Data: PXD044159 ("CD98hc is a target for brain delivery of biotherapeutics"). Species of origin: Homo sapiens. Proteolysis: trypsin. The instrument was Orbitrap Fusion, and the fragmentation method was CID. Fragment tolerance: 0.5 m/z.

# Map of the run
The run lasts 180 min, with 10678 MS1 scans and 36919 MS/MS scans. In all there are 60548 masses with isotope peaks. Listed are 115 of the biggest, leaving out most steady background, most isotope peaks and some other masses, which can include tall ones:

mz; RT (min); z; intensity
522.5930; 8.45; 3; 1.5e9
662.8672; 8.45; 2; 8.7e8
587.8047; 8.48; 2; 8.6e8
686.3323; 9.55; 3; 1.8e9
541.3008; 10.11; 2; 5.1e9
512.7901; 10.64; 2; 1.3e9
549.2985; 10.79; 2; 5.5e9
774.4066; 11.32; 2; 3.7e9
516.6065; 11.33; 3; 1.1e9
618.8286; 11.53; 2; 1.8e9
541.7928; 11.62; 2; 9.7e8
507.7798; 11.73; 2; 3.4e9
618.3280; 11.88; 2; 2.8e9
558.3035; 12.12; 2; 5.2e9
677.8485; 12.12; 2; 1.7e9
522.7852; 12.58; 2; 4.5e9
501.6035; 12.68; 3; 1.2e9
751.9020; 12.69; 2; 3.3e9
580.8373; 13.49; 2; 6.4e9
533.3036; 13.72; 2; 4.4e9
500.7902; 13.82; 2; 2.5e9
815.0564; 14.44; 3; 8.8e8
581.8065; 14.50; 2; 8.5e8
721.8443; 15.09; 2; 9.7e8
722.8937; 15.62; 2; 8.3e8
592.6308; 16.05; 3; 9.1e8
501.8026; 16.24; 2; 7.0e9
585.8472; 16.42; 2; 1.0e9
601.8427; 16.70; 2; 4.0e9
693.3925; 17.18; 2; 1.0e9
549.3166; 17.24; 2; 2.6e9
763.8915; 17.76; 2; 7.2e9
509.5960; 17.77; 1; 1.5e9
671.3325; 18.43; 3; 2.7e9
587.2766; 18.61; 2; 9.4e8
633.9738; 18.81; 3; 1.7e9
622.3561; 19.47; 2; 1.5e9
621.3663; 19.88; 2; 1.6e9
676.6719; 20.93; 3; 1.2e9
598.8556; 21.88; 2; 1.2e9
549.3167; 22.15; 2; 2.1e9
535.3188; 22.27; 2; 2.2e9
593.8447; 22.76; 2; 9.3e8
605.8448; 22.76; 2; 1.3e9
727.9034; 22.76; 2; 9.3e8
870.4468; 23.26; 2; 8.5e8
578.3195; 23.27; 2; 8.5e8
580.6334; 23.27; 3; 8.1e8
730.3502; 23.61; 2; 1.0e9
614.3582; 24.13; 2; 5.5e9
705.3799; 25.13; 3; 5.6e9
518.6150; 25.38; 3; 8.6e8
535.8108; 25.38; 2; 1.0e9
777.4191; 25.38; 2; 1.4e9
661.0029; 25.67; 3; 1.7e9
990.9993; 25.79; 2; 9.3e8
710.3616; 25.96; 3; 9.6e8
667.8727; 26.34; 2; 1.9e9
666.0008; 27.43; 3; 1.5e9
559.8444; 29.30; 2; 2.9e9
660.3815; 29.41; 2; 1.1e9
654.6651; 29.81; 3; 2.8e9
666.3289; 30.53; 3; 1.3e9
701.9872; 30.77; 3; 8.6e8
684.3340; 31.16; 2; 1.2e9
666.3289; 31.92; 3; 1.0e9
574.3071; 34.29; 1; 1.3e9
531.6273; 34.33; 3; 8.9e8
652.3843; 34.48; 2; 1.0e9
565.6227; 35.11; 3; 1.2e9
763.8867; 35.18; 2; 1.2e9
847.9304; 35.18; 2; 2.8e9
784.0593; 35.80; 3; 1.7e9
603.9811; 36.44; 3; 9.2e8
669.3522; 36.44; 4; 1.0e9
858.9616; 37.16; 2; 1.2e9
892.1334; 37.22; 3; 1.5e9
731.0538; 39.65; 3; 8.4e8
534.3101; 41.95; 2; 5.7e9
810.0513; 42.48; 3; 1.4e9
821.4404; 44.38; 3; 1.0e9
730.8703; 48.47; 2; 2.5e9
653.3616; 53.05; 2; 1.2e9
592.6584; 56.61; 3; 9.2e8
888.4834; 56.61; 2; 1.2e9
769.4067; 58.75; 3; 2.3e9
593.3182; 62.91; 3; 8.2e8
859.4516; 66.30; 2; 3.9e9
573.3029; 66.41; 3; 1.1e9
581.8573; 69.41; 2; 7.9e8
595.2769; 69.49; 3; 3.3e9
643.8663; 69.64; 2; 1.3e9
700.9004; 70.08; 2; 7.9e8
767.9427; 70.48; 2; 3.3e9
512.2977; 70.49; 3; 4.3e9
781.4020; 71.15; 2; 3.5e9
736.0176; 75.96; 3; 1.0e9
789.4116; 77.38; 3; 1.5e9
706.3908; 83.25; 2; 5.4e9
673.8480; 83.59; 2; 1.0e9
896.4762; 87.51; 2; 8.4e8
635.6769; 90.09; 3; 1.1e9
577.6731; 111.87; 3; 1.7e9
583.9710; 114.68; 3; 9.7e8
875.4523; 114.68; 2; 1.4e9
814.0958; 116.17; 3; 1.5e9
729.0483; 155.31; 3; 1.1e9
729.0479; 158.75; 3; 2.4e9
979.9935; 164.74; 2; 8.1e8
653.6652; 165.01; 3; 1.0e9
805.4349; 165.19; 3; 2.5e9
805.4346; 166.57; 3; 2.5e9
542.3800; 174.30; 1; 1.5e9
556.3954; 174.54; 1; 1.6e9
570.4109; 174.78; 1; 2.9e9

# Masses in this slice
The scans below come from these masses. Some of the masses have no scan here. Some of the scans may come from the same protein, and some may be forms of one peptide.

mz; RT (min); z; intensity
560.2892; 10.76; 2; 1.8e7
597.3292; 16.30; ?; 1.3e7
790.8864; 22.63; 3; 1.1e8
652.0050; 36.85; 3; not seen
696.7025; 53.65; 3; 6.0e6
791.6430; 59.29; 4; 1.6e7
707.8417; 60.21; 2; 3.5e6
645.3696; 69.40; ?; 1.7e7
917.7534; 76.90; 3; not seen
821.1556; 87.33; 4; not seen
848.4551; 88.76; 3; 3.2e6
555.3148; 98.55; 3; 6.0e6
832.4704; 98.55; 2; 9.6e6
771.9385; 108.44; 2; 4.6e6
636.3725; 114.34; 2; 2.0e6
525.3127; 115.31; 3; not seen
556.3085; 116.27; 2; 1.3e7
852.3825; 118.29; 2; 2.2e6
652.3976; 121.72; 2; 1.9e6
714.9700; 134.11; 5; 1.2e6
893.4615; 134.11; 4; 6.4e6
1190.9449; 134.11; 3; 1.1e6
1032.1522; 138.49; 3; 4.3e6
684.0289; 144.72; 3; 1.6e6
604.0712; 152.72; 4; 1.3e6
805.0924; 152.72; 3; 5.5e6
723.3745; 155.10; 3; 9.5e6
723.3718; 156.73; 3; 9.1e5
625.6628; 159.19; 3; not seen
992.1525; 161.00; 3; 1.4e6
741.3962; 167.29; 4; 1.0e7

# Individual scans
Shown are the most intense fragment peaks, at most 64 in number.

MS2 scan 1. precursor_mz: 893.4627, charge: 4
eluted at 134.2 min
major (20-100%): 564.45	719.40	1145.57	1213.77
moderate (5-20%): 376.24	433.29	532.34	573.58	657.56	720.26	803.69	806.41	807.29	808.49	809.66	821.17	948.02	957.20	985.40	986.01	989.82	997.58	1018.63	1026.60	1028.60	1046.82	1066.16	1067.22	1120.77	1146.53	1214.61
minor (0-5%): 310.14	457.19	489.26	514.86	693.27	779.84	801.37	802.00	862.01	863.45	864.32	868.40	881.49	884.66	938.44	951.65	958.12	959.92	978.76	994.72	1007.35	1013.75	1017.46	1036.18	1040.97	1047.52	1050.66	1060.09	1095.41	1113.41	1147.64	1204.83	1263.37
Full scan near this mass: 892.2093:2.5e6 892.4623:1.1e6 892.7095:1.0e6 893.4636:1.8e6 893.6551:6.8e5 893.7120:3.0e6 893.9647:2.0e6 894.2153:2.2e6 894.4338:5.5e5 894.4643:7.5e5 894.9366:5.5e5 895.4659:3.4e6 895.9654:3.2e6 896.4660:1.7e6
First choice: [TMT6plex]-VAGYVPETVPEETGPEAGSSAPGIGGAAEEVGK[TMT6plex]
Confidence: 90%
From: FYVE, RhoGEF and PH domain-containing protein 5 (FGD5, Q6ZNL6)
Fragment assignments: 1213.77: y24^2, 1145.57: b9, 564.45: b9-18^2, 719.40: b5, 1146.53: b9+i, 957.20: y19^2, 985.40: y20^2, 433.29: y2, 657.56: y12^2, 376.24: y1, 720.26: b5+i, 532.34: y3, 1036.18: y21^2, 457.19: b3

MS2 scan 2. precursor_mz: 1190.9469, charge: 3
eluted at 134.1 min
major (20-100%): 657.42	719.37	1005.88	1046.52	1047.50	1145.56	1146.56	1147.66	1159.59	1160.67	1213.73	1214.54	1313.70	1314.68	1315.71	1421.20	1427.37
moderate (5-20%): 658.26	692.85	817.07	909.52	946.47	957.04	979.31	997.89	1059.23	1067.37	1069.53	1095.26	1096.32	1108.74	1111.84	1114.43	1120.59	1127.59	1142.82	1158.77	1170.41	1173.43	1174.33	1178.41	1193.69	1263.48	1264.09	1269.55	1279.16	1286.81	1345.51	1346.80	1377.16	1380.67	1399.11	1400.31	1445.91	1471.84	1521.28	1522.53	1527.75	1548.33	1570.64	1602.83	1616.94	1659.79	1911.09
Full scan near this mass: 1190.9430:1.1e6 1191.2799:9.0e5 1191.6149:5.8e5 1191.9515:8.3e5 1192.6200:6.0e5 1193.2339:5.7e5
Same neutral mass as scan 1, at another charge and at about the same time. Shared peaks include that scan's b5, b9, y12^2, y19^2 and y24^2.
First choice: [TMT6plex]-VAGYVPETVPEETGPEAGSSAPGIGGAAEEVGK[TMT6plex]
Confidence: 90%
From: FYVE, RhoGEF and PH domain-containing protein 5 (FGD5, Q6ZNL6)
Fragment assignments: 1213.73: y24^2, 1145.56: b9, 1314.68: y12+i, 1313.70: y12, 1159.59: y10, 719.37: b5, 1046.52: y9 or b8, 657.42: y12^2, 1160.67: y10+i, 957.04: y19^2, 1471.84: y14, 1263.48: y25^2 or b24^2, 692.85: y13^2, 1346.80: b27-18^2, 1120.59: b21-18^2, 1127.59: b9-18

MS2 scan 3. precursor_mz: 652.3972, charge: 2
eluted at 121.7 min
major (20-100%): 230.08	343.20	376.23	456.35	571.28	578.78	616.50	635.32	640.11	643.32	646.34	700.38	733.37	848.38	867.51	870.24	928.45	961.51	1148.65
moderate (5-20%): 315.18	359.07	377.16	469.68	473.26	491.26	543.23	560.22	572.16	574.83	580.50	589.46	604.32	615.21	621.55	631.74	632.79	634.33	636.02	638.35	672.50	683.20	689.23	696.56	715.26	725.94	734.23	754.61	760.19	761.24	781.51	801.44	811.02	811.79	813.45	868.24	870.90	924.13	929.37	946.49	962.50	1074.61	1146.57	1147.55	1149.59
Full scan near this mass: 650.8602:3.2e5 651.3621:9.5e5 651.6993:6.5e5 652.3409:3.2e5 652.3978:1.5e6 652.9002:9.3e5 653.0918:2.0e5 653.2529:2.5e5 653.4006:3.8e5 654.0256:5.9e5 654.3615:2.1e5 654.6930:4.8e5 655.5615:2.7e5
First choice: [TMT6plex]-ILDELDK[TMT6plex]
Confidence: 99%
From: RNA polymerase II-associated protein 3 (RPAP3, Q9H6T3)
Fragment assignments: 376.23: y1, 571.28: b3, 928.45: b6, 733.37: y4, 643.32: precursor-18^2, 961.51: y6, 848.38: y5, 700.38: b4, 456.35: b2, 343.20: b1, 491.26: y2, 604.32: y3, 929.37: b6+i, 315.18: a1, 543.23: a3, 473.26: y2-18, 813.45: b5, 572.16: b3+i, 962.50: y6+i, 377.16: y1+i, 734.23: y4+i, 672.50: a4

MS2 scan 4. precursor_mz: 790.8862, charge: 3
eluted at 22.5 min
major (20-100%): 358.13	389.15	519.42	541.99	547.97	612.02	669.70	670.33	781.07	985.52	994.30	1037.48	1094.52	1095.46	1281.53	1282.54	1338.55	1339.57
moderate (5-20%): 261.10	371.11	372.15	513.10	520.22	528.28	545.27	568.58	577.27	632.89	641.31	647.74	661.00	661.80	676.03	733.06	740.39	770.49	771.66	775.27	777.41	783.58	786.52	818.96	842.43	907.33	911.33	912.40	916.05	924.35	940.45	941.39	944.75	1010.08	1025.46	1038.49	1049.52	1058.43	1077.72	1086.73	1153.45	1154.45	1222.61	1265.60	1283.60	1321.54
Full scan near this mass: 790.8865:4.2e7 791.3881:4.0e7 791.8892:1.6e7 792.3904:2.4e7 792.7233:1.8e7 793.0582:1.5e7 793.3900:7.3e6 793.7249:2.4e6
First choice: unassigned

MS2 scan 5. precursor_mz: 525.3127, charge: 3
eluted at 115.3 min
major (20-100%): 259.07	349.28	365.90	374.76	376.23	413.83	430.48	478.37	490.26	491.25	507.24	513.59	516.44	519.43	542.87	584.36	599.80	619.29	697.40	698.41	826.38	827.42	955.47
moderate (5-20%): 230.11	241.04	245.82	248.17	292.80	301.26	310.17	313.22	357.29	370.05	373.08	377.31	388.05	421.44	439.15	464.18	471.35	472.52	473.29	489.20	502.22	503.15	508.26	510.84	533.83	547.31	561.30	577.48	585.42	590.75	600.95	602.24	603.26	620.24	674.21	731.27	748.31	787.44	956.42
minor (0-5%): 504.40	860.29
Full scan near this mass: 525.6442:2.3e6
First choice: [TMT6plex]-LQLLEEENK[TMT6plex]
Confidence: 99%
From: Mitochondrial fission factor (MFF, Q9GZY8)
Fragment assignments: 490.26: y2, 519.43: precursor-18^3, 542.87: b7^2, 478.37: b6^2, 697.40: b4, 376.23: y1, 826.38: b5, 413.83: b5^2, 349.28: b4^2, 584.36: b3, 619.29: y3, 955.47: b6, 827.42: b5+i, 491.25: y2+i, 698.41: b4+i, 374.76: y4^2, 599.80: b8^2, 602.24: y3-17, 439.15: y5^2, 310.17: y3^2, 533.83: b7-18^2, 748.31: y4, 956.42: b6+i, 377.31: y1+i, 731.27: y4-17, 471.35: b2, 585.42: b3+i, 590.75: b8-18^2, 620.24: y3+i, 245.82: y2^2, 603.26: y3-17+i

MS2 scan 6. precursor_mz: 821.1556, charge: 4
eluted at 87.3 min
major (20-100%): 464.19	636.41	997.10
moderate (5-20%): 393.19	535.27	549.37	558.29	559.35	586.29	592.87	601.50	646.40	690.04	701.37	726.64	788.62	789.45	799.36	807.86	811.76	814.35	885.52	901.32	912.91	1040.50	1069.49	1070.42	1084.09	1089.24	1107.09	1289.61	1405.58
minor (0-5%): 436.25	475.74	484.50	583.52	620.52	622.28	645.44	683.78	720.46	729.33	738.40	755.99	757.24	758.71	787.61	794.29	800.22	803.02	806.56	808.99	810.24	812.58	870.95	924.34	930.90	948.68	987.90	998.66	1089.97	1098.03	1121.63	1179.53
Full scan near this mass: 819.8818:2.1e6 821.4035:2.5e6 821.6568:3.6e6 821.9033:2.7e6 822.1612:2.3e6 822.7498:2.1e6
First choice: [TMT6plex]-ASVVDPSTESSPAPQEGSEQPASPASPLSSR
Confidence: 90%
From: TBC1 domain family member 9B (TBC1D9B, Q66K14)
Fragment assignments: 997.10: y20^2, 636.41: b11-18^2, 535.27: y11^2, 1069.49: y11, 814.35: y8, 701.37: b5, 912.91: y18^2, 1107.09: b20^2, 1084.09: y22^2, 1040.50: y21^2, 1289.61: b11, 885.52: b7, 1070.42: y11+i, 586.29: b4, 646.40: y6, 1179.53: y12-18

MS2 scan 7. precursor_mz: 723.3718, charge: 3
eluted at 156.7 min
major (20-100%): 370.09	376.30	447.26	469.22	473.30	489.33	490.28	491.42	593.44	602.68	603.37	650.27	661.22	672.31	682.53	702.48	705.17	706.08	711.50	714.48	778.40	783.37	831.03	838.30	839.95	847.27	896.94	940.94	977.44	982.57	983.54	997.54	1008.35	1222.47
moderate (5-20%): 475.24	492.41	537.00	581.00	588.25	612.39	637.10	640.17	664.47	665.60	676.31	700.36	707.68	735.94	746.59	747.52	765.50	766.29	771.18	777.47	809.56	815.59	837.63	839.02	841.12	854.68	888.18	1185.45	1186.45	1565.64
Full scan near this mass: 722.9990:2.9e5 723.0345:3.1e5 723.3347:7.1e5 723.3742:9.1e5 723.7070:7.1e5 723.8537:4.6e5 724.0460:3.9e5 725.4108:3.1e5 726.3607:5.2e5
First choice: MTDIM[Oxidation]TEGITIVEDINK[TMT6plex]
Confidence: 65%
Not ruled out: M[Oxidation]TDIMTEGITIVEDINK[TMT6plex] (30%)
From: Syntaxin-binding protein 1 (STXBP1, P61764)
Fragment assignments for the leading candidate: 490.28: y2, 376.30: y1, 839.95: b15^2, 661.22: b12^2, 838.30: b7, 491.42: y2+i, 603.37: y3, 896.94: b16^2, 1222.47: b11, 847.27: y5, 1008.35: b9, 783.37: b14^2, 473.30: y2-17, 831.03: b15-18^2, 581.00: y8^2, 1565.64: b14, 700.36: y4-18, 854.68: y13^2

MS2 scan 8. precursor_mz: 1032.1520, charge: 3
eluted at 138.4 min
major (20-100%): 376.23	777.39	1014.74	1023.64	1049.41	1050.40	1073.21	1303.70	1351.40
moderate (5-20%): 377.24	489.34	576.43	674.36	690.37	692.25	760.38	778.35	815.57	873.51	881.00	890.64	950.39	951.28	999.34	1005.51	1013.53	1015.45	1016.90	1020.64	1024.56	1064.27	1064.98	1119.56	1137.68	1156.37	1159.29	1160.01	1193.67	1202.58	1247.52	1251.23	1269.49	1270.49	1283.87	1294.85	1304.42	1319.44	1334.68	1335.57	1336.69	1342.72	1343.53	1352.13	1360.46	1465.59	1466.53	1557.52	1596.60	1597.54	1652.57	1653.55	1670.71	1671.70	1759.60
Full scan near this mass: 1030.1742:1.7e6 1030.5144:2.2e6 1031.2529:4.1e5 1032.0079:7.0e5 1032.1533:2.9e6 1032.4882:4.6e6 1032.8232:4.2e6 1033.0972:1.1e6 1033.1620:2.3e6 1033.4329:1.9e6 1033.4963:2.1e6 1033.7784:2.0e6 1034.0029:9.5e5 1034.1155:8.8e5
First choice: LAEGSAYEEVPTSMMYSENDISNSIK[TMT6plex]
Confidence: 99%
From: 1-phosphatidylinositol 4,5-bisphosphate phosphodiesterase gamma-1 (PLCG1, P19174)
Fragment assignments: 1049.41: b10, 1023.64: y16^2, 1050.40: b10+i, 1303.70: b24^2, 1351.40: b25-18^2, 376.23: y1, 777.39: y5, 1073.21: y17^2, 1360.46: b25^2, 489.34: y2, 1137.68: y18^2, 950.39: b9, 1005.51: y7, 690.37: y4, 576.43: y3, 815.57: y12^2, 1335.57: y10, 951.28: b9+i, 1283.87: y20^2, 881.00: y13^2, 760.38: y5-17, 1759.60: b16, 778.35: y5+i, 873.51: y6-17, 890.64: y6, 377.24: y1+i, 1334.68: b13, 1247.52: b12, 1466.53: b14+i, 1596.60: b15, 692.25: b7, 1119.56: y8, 1597.54: b15+i, 1465.59: b14, 674.36: b7-18, 1159.29: b21^2, 1336.69: y10+i

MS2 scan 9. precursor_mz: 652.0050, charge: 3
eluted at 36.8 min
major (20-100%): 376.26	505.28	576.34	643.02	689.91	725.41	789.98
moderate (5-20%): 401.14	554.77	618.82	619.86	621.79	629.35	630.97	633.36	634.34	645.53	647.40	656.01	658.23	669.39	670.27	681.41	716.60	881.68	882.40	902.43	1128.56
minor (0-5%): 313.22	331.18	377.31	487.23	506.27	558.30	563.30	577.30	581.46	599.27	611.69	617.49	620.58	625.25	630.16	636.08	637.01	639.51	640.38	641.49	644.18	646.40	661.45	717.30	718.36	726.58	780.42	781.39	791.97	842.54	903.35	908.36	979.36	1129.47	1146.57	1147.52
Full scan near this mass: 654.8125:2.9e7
First choice: HLC[Carbamidomethyl]QQLQAEQAAAEK[TMT6plex]
Confidence: 99%
From: Nuclear mitotic apparatus protein 1 (NUMA1, Q14980)
Fragment assignments: 725.41: b13^2, 689.91: b12^2, 789.98: b14^2, 505.28: y2, 376.26: y1, 576.34: y3, 647.40: y4, 645.53: b11-18^2, 716.60: b13-18^2, 618.82: b10^2, 554.77: b9^2, 629.35: y4-18, 506.27: y2+i, 558.30: y3-18, 908.36: b7, 377.31: y1+i, 718.36: y5, 577.30: y3+i, 780.42: b6, 979.36: b8

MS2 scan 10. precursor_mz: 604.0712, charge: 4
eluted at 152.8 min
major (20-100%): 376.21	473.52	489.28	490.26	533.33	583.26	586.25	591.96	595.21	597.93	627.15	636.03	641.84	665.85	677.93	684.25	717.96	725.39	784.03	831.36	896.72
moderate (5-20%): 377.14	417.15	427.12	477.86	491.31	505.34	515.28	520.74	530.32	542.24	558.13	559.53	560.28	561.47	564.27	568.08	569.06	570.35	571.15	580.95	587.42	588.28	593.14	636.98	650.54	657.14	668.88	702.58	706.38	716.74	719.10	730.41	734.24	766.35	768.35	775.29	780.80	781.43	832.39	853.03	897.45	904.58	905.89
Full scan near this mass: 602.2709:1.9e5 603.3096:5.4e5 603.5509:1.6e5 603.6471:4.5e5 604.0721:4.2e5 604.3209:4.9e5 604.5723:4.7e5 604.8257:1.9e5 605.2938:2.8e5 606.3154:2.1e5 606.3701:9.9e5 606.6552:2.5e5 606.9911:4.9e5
First choice: [TMT6plex]-M[Oxidation]TDIM[Oxidation]TEGITIVEDINK[TMT6plex]
Confidence: 99%
From: Syntaxin-binding protein 1 (STXBP1, P61764)
Fragment assignments: 490.26: y2, 376.21: y1, 665.85: y10^2, 725.39: b11-18^2, 784.03: b12^2, 677.93: b10^2, 580.95: y8^2, 491.31: y2+i, 905.89: b14^2, 706.38: b4, 730.41: y11^2

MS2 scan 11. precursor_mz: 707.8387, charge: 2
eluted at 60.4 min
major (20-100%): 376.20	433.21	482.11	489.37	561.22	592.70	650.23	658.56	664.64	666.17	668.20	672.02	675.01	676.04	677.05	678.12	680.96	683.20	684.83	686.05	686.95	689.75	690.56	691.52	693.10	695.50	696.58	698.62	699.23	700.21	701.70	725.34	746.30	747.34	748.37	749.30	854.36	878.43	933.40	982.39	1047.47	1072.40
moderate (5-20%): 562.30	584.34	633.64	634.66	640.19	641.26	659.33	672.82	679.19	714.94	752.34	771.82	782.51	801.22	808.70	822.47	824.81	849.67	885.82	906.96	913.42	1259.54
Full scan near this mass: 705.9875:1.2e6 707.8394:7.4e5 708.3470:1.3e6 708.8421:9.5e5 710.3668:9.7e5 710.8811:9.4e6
First choice: DDHNWWQGK[TMT6plex]
Confidence: 99%
From: Peripheral plasma membrane protein CASK (CASK, O14936)
Fragment assignments: 747.34: y4, 592.70: y7^2, 433.21: y2, 698.62: precursor-18^2, 561.22: y3, 668.20: b5, 933.40: y5, 1047.47: y6, 982.39: b7, 854.36: b6, 376.20: y1, 650.23: y8^2 or b5-18, 482.11: b4, 748.37: y4+i, 562.30: y3+i, 640.19: a5

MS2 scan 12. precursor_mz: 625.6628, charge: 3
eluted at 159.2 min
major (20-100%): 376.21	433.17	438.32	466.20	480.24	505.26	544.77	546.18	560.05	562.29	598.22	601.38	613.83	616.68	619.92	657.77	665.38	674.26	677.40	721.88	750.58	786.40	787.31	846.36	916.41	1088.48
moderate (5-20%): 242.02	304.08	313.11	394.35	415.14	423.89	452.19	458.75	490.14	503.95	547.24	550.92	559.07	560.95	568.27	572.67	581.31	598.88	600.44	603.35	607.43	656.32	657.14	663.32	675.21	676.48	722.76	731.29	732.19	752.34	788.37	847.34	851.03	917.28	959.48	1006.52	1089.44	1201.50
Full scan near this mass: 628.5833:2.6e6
First choice: [TMT6plex]-MELQDLELQLEER
Confidence: 99%
From: Protein ITPRID2 (ITPRID2, P28290)
Fragment assignments: 721.88: b10^2, 544.77: b7^2, 601.38: b8^2, 619.92: precursor-18^3, 433.17: y3, 546.18: y4, 480.24: b6^2, 1088.48: b7, 674.26: y5, 787.31: y6, 846.36: b5, 786.40: b11^2, 916.41: y7, 665.38: b9^2, 304.08: y2, 851.03: b12^2, 1089.44: b7+i, 675.21: y5+i, 731.29: b4, 788.37: y6+i, 415.14: y3-18, 547.24: y4+i, 423.89: b5^2, 394.35: y6^2, 1201.50: b8, 732.19: b4+i, 603.35: b3, 458.75: y7^2, 572.67: y9^2, 959.48: b6, 847.34: b5+i, 917.28: y7+i, 490.14: b2

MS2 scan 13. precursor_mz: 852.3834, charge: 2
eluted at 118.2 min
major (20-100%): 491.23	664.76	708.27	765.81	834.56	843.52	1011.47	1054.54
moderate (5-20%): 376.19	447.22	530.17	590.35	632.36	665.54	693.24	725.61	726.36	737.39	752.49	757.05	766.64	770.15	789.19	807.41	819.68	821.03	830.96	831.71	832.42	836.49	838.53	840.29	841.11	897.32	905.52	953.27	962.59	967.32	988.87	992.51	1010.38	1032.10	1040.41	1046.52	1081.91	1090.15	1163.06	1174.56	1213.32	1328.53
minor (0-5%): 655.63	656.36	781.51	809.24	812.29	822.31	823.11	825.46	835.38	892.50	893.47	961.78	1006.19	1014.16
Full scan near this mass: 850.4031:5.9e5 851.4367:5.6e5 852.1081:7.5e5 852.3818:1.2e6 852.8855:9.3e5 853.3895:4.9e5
First choice: [Acetyl]-MDSPGYNC[Carbamidomethyl]FVDK[TMT6plex]
Confidence: 99%
From: TBC1 domain family member 24 (TBC1D24, Q9ULP9)
Fragment assignments: 664.76: y9^2, 1011.47: y6, 843.52: precursor-18^2, 708.27: y10^2, 765.81: y11^2, 491.23: y2, 897.32: y5, 1213.32: b10, 376.19: y1, 757.05: y11-18^2, 1328.53: y9 or b11, 737.39: y4, 693.24: b6, 530.17: b5, 967.32: b8, 590.35: y3, 789.19: b7-18, 1174.56: y7

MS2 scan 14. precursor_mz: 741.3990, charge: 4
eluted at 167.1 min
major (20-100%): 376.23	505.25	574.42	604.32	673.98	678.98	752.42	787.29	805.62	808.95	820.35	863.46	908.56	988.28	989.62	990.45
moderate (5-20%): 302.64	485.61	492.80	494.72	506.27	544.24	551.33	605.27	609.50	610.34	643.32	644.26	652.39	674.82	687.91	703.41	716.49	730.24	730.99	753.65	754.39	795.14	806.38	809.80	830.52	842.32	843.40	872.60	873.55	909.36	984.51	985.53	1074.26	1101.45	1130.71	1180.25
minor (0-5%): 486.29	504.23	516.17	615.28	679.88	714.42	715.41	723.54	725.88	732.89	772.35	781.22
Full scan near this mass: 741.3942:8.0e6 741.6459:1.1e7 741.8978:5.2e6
First choice: [TMT6plex]-EEENASVIDSAELQAYPALVVEK[TMT6plex]
Confidence: 99%
From: DNA-dependent protein kinase catalytic subunit (PRKDC, P78527)
Fragment assignments: 908.56: b15^2, 505.25: y2, 604.32: y3, 808.95: b13^2, 574.42: y8^2, 678.98: b11-18^2, 376.23: y1, 752.42: b12^2, 673.98: y10^2, 988.28: y16^2 or b7, 506.27: y2+i, 605.27: y3+i, 1130.71: b19^2, 795.14: y12^2, 703.41: y4, 1180.25: b20^2, 551.33: b8^2, 687.91: b11^2, 492.80: y7^2, 652.39: b10^2, 984.51: y7, 1101.45: b8, 830.52: y13^2, 985.53: y7+i, 302.64: y3^2

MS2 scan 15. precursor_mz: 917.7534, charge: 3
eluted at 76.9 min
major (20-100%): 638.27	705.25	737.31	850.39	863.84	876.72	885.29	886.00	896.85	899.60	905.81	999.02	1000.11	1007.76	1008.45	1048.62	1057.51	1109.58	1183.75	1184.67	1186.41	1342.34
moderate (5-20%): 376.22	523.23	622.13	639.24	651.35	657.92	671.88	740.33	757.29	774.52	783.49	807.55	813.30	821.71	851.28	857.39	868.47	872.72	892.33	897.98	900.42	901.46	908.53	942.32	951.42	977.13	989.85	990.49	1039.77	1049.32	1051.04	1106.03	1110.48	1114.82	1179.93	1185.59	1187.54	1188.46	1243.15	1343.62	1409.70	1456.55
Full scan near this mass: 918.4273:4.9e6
First choice: HTQENC[Carbamidomethyl]ETWGVNGETGTLVDM[Oxidation]K[TMT6plex]
Confidence: 99%
From: T-complex protein 1 subunit gamma (CCT3, P49368)
Fragment assignments: 638.27: y3, 737.31: y4, 1057.51: b19^2, 999.02: b18-18^2, 1186.41: b9, 1008.45: y7, 1342.34: b11, 1109.58: y8, 1007.76: b18^2, 705.25: y11^2, 850.39: y5, 951.42: y6, 1188.46: b21^2, 942.32: b17-18^2, 783.49: y13^2, 523.23: y2, 990.49: y7-18, 639.24: y3+i, 376.22: y1, 671.88: b11^2, 1106.03: b20-18^2, 1187.54: b9+i, 1456.55: b12, 1409.70: y11, 821.71: b14^2, 1114.82: b20^2, 622.13: b10^2, 851.28: y5+i, 1110.48: y8+i, 757.29: b13^2

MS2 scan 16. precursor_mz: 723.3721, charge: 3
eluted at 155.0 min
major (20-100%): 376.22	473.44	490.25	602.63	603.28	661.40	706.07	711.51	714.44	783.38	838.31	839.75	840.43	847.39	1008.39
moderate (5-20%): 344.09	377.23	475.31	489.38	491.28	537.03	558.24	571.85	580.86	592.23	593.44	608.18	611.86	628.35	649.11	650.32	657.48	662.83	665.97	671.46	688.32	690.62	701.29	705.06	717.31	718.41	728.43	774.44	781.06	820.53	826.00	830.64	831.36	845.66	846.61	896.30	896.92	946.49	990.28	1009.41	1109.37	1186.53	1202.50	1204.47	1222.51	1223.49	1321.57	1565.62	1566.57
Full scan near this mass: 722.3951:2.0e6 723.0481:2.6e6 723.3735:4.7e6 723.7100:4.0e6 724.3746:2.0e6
Relative to scan 10, this peptide measures about 245.16 Da lighter. The peaks in common include that scan's y1, y2, y8^2 and y10^2. Shifted by that mass, divided by the ion's charge: that scan's b12^2 to 661.40, b14^2 to 783.38.
First choice: M[Oxidation]TDIMTEGITIVEDINK[TMT6plex]
Confidence: 65%
Not ruled out: MTDIM[Oxidation]TEGITIVEDINK[TMT6plex] (30%)
From: Syntaxin-binding protein 1 (STXBP1, P61764)
Fragment assignments for the leading candidate: 490.25: y2, 839.75: b15^2, 376.22: y1, 661.40: b12^2, 602.63: b11-18^2, 603.28: y3, 838.31: b7, 847.39: y5, 783.38: b14^2, 1008.39: b9, 1222.51: b11, 571.85: y8-18^2, 491.28: y2+i, 580.86: y8^2, 896.92: b16^2, 1565.62: b14, 611.86: b11^2, 774.44: b14-18^2, 718.41: y4, 665.97: y10^2, 1566.57: b14+i, 946.49: y6, 377.23: y1+i, 990.28: b9-18, 1321.57: b12, 1009.41: b9+i, 701.29: y4-17, 1223.49: b11+i, 628.35: y9-18^2, 1109.37: b10, 1204.47: b11-18, 781.06: y12^2, 608.18: b5

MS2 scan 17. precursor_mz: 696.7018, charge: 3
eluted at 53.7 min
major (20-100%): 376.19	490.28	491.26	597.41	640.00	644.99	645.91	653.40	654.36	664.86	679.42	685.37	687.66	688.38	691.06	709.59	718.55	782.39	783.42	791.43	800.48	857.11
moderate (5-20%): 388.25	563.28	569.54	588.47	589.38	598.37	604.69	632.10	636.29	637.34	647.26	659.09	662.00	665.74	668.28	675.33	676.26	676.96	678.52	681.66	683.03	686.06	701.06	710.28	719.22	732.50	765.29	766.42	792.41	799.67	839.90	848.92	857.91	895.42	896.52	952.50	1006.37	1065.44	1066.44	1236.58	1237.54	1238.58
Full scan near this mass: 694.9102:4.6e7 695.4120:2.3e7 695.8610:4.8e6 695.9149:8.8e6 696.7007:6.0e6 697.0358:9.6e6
First choice: LQHQTELTNQLEYNK[TMT6plex]
Confidence: 99%
From: Serine/threonine-protein kinase TAO1 (TAOK1, Q7L7X3)
Fragment assignments: 653.40: y3, 490.28: y2, 718.55: b12^2, 782.39: y4, 791.43: y11^2, 597.41: b10^2, 376.19: y1, 491.26: y2+i, 691.06: precursor-18^3, 857.11: b14^2, 644.99: b11-18^2, 719.22: b6-18, 895.42: y5, 569.54: y7^2, 676.26: y9^2, 588.47: b10-18^2, 636.29: y3-17, 1065.44: b9, 896.52: y5+i

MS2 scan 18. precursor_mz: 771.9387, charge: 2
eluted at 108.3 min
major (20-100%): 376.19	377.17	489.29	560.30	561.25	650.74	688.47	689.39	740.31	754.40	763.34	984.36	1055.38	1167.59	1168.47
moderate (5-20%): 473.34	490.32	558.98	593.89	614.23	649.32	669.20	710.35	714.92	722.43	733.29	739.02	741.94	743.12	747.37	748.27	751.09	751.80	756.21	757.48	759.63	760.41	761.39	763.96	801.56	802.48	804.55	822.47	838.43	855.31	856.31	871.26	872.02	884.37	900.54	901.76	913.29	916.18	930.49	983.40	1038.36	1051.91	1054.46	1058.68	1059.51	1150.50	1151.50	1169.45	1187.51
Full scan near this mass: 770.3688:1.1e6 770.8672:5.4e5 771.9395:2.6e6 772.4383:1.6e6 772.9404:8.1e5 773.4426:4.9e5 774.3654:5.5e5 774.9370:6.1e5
First choice: DQLQEQLQALK[TMT6plex]
Confidence: 99%
From: Nuclear mitotic apparatus protein 1 (NUMA1, Q14980)
Fragment assignments: 376.19: y1, 489.29: y2, 560.30: y3, 763.34: precursor-18^2, 688.47: y4, 377.17: y1+i, 1167.59: b10, 561.25: y3+i, 801.56: y5, 490.32: y2+i, 1054.46: b9, 855.31: b7, 614.23: b5, 838.43: b7-17, 1150.50: b10-17, 983.40: b8, 1058.68: y7, 593.89: y8^2

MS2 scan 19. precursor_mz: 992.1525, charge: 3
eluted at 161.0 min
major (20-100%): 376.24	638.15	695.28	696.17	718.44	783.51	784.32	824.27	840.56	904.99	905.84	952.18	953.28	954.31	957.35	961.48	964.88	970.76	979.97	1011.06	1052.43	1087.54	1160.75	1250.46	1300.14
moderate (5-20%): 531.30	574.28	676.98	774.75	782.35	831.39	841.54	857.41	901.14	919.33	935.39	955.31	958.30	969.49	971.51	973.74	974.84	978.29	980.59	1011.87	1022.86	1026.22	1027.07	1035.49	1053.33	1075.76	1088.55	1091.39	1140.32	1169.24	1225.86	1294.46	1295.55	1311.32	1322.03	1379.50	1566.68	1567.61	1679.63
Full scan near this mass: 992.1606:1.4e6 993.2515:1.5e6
First choice: [TMT6plex]-SVDPTQTEYQGMIEIVEEGDM[Oxidation]K[TMT6plex] with an M+1 precursor
Confidence: 90%
From: Cold shock domain-containing protein E1 (CSDE1, O75534)
Fragment assignments: 961.48: b15^2, 1011.06: b16^2, 695.28: y4, 840.56: b13^2, 953.28: y6, 718.44: b11^2, 904.99: b14^2, 1052.43: y7, 824.27: y5, 783.51: b12^2, 1087.54: b8, 376.24: y1, 638.15: y3, 1250.46: b9, 954.31: y6+i, 696.17: y4+i, 857.41: b6, 1567.61: b12+i, 1088.55: b8+i, 1053.33: y7+i, 1075.76: b17^2, 1566.68: b12, 1679.63: b13, 1294.46: y9, 1225.86: b20^2, 831.39: b13-18^2, 1140.32: b18^2, 531.30: b3, 774.75: b12-18^2, 1035.49: y7-17

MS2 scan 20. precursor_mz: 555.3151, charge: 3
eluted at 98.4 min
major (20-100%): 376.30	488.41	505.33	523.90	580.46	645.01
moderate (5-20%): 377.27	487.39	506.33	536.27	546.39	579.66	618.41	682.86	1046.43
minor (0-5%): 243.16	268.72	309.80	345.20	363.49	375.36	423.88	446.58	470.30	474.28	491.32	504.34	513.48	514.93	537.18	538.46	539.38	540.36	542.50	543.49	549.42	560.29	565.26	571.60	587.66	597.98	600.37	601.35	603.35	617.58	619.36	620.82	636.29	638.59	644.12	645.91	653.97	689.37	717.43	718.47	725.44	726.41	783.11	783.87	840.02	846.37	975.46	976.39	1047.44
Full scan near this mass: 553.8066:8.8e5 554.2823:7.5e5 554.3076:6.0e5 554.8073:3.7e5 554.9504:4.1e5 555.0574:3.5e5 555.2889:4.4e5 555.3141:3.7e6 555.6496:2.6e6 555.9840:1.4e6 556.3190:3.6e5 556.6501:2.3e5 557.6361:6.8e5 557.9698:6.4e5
First choice: [TMT6plex]-YPINEEALEK[TMT6plex]
Confidence: 99%
From: 1-phosphatidylinositol 4,5-bisphosphate phosphodiesterase gamma-1 (PLCG1, P19174)
Fragment assignments: 580.46: b8^2, 523.90: b7^2, 505.33: y2, 645.01: b9^2, 376.30: y1, 488.41: b6^2, 618.41: y3, 1046.43: b7, 506.33: y2+i, 487.39: y2-18, 377.27: y1+i, 1047.44: b7+i, 309.80: y3^2, 975.46: b6, 423.88: b5^2, 603.35: b3, 717.43: b4, 619.36: y3+i, 600.37: y3-18, 976.39: b6+i

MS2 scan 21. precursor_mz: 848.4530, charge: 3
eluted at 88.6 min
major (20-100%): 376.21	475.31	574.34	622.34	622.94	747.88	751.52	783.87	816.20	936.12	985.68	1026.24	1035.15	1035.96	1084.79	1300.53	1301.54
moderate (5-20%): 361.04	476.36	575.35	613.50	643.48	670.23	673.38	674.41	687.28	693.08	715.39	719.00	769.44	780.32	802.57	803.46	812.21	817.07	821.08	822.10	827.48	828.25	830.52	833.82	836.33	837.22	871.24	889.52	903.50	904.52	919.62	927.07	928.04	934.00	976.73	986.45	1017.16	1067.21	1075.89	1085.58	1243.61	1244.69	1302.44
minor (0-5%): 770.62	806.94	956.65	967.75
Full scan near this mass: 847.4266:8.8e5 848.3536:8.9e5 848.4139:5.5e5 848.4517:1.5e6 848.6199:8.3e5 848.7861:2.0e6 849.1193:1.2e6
First choice: VTTVASHTSDSDVPSGVTEVVVK[TMT6plex]
Confidence: 90%
From: Clusterin (CLU, P10909)
Fragment assignments: 1035.15: b21^2, 985.68: b20^2, 475.31: y2, 1084.79: b22^2, 574.34: y3, 1300.53: b13, 622.34: y10^2, 1301.54: b13+i, 376.21: y1, 936.12: b19^2, 1026.24: b21-18^2, 673.38: y4, 575.35: y3+i, 821.08: b17^2, 903.50: y6, 927.07: b19-18^2, 476.36: y2+i, 904.52: y6+i, 830.52: y14^2, 1243.61: y10, 802.57: y5, 769.44: a8, 674.41: y4+i, 1244.69: y10+i

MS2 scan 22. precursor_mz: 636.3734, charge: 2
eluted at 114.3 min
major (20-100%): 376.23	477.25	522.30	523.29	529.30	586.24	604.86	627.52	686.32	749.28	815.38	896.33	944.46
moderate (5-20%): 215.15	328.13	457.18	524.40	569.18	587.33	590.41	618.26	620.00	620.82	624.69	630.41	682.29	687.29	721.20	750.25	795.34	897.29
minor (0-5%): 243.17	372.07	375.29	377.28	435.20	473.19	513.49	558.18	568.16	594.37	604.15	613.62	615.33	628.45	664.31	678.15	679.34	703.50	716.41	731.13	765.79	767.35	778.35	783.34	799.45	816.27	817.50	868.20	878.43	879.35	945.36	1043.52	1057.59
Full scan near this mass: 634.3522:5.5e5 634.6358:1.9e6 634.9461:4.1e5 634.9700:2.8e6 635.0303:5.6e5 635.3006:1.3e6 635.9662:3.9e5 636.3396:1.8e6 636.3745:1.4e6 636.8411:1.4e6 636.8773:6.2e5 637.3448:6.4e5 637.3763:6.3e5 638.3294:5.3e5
First choice: DLPENLLTK[TMT6plex]
Confidence: 99%
From: RalA-binding protein 1 (RALBP1, Q15311)
Fragment assignments: 376.23: y1, 522.30: y7^2, 896.33: b8, 627.52: precursor-18^2, 477.25: y2, 590.41: y3, 795.34: b7, 682.29: b6, 897.29: b8+i, 569.18: b5, 703.50: y4, 664.31: b6-18, 879.35: b8-17, 1043.52: y7, 377.28: y1+i, 878.43: b8-18, 767.35: a7, 778.35: b7-17, 799.45: y5-18

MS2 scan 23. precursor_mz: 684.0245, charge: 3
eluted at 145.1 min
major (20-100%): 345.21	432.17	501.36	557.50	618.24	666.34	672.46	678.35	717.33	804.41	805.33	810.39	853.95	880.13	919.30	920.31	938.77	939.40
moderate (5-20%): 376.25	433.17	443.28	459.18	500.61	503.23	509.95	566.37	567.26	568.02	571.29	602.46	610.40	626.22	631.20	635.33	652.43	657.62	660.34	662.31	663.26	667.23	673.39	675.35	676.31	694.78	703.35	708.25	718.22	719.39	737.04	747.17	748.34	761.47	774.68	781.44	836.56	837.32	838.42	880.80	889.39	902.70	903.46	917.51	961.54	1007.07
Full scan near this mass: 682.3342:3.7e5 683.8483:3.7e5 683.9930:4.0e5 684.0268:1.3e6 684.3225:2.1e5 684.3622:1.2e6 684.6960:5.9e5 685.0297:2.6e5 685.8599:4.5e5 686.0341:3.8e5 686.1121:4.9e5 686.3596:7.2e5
First choice: [TMT6plex]-ENFAILTIDGDEASAVR
Confidence: 90%
From: Contactin-associated protein-like 2 (CNTNAP2, Q9UHC6)
Fragment assignments: 557.50: b8-18^2, 938.77: b16^2, 804.41: b5 or y8, 810.39: b13^2, 678.35: precursor-18^3, 880.13: b15-18^2, 919.30: y9, 432.17: y4, 345.21: y3, 652.43: b10^2, 917.51: b6, 566.37: b8^2, 503.23: y5

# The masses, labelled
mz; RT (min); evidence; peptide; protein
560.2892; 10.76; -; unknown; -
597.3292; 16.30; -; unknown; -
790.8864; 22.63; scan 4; unknown; -
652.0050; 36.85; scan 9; HLC[Carbamidomethyl]QQLQAEQAAAEK[TMT6plex]; NUMA1
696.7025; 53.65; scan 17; LQHQTELTNQLEYNK[TMT6plex]; TAOK1
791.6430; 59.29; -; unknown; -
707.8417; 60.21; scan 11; DDHNWWQGK[TMT6plex]; CASK
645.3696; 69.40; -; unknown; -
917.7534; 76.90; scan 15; HTQENC[Carbamidomethyl]ETWGVNGETGTLVDM[Oxidation]K[TMT6plex]; CCT3
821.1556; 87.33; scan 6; [TMT6plex]-ASVVDPSTESSPAPQEGSEQPASPASPLSSR; TBC1D9B
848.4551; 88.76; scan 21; VTTVASHTSDSDVPSGVTEVVVK[TMT6plex]; CLU
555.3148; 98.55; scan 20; [TMT6plex]-YPINEEALEK[TMT6plex]; PLCG1
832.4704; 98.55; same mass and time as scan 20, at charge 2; [TMT6plex]-YPINEEALEK[TMT6plex]; PLCG1
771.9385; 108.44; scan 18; DQLQEQLQALK[TMT6plex]; NUMA1
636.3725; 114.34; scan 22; DLPENLLTK[TMT6plex]; RALBP1
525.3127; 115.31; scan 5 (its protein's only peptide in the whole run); [TMT6plex]-LQLLEEENK[TMT6plex]; MFF (rests on one peptide)
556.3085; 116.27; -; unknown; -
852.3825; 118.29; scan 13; [Acetyl]-MDSPGYNC[Carbamidomethyl]FVDK[TMT6plex]; TBC1D24
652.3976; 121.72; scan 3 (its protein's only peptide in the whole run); [TMT6plex]-ILDELDK[TMT6plex]; RPAP3 (rests on one peptide)
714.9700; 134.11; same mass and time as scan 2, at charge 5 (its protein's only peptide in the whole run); [TMT6plex]-VAGYVPETVPEETGPEAGSSAPGIGGAAEEVGK[TMT6plex]; FGD5 (rests on one peptide)
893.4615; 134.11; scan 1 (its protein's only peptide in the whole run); [TMT6plex]-VAGYVPETVPEETGPEAGSSAPGIGGAAEEVGK[TMT6plex]; FGD5 (rests on one peptide)
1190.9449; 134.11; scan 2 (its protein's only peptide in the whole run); [TMT6plex]-VAGYVPETVPEETGPEAGSSAPGIGGAAEEVGK[TMT6plex]; FGD5 (rests on one peptide)
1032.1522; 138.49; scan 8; LAEGSAYEEVPTSMMYSENDISNSIK[TMT6plex]; PLCG1
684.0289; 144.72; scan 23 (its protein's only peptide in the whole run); [TMT6plex]-ENFAILTIDGDEASAVR; CNTNAP2 (rests on one peptide)
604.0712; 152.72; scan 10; [TMT6plex]-M[Oxidation]TDIM[Oxidation]TEGITIVEDINK[TMT6plex]; STXBP1
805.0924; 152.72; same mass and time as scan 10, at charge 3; [TMT6plex]-M[Oxidation]TDIM[Oxidation]TEGITIVEDINK[TMT6plex]; STXBP1
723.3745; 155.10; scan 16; M[Oxidation]TDIMTEGITIVEDINK[TMT6plex] (site uncertain); STXBP1
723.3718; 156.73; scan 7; MTDIM[Oxidation]TEGITIVEDINK[TMT6plex] (site uncertain); STXBP1
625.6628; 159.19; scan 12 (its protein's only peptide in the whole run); [TMT6plex]-MELQDLELQLEER; ITPRID2 (rests on one peptide)
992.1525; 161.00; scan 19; [TMT6plex]-SVDPTQTEYQGMIEIVEEGDM[Oxidation]K[TMT6plex] with an M+1 precursor; CSDE1
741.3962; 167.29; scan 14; [TMT6plex]-EEENASVIDSAELQAYPALVVEK[TMT6plex]; PRKDC

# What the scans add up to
- Scans 8 and 20: 2 peptides of 1-phosphatidylinositol 4,5-bisphosphate phosphodiesterase gamma-1 (PLCG1, P19174). These scans cover residues 466-491 and 754-763 of its 1290 residues.
- Scans 9 and 18: 2 peptides of Nuclear mitotic apparatus protein 1 (NUMA1, Q14980). These scans cover residues 698-708 and 1365-1379 of its 2115 residues.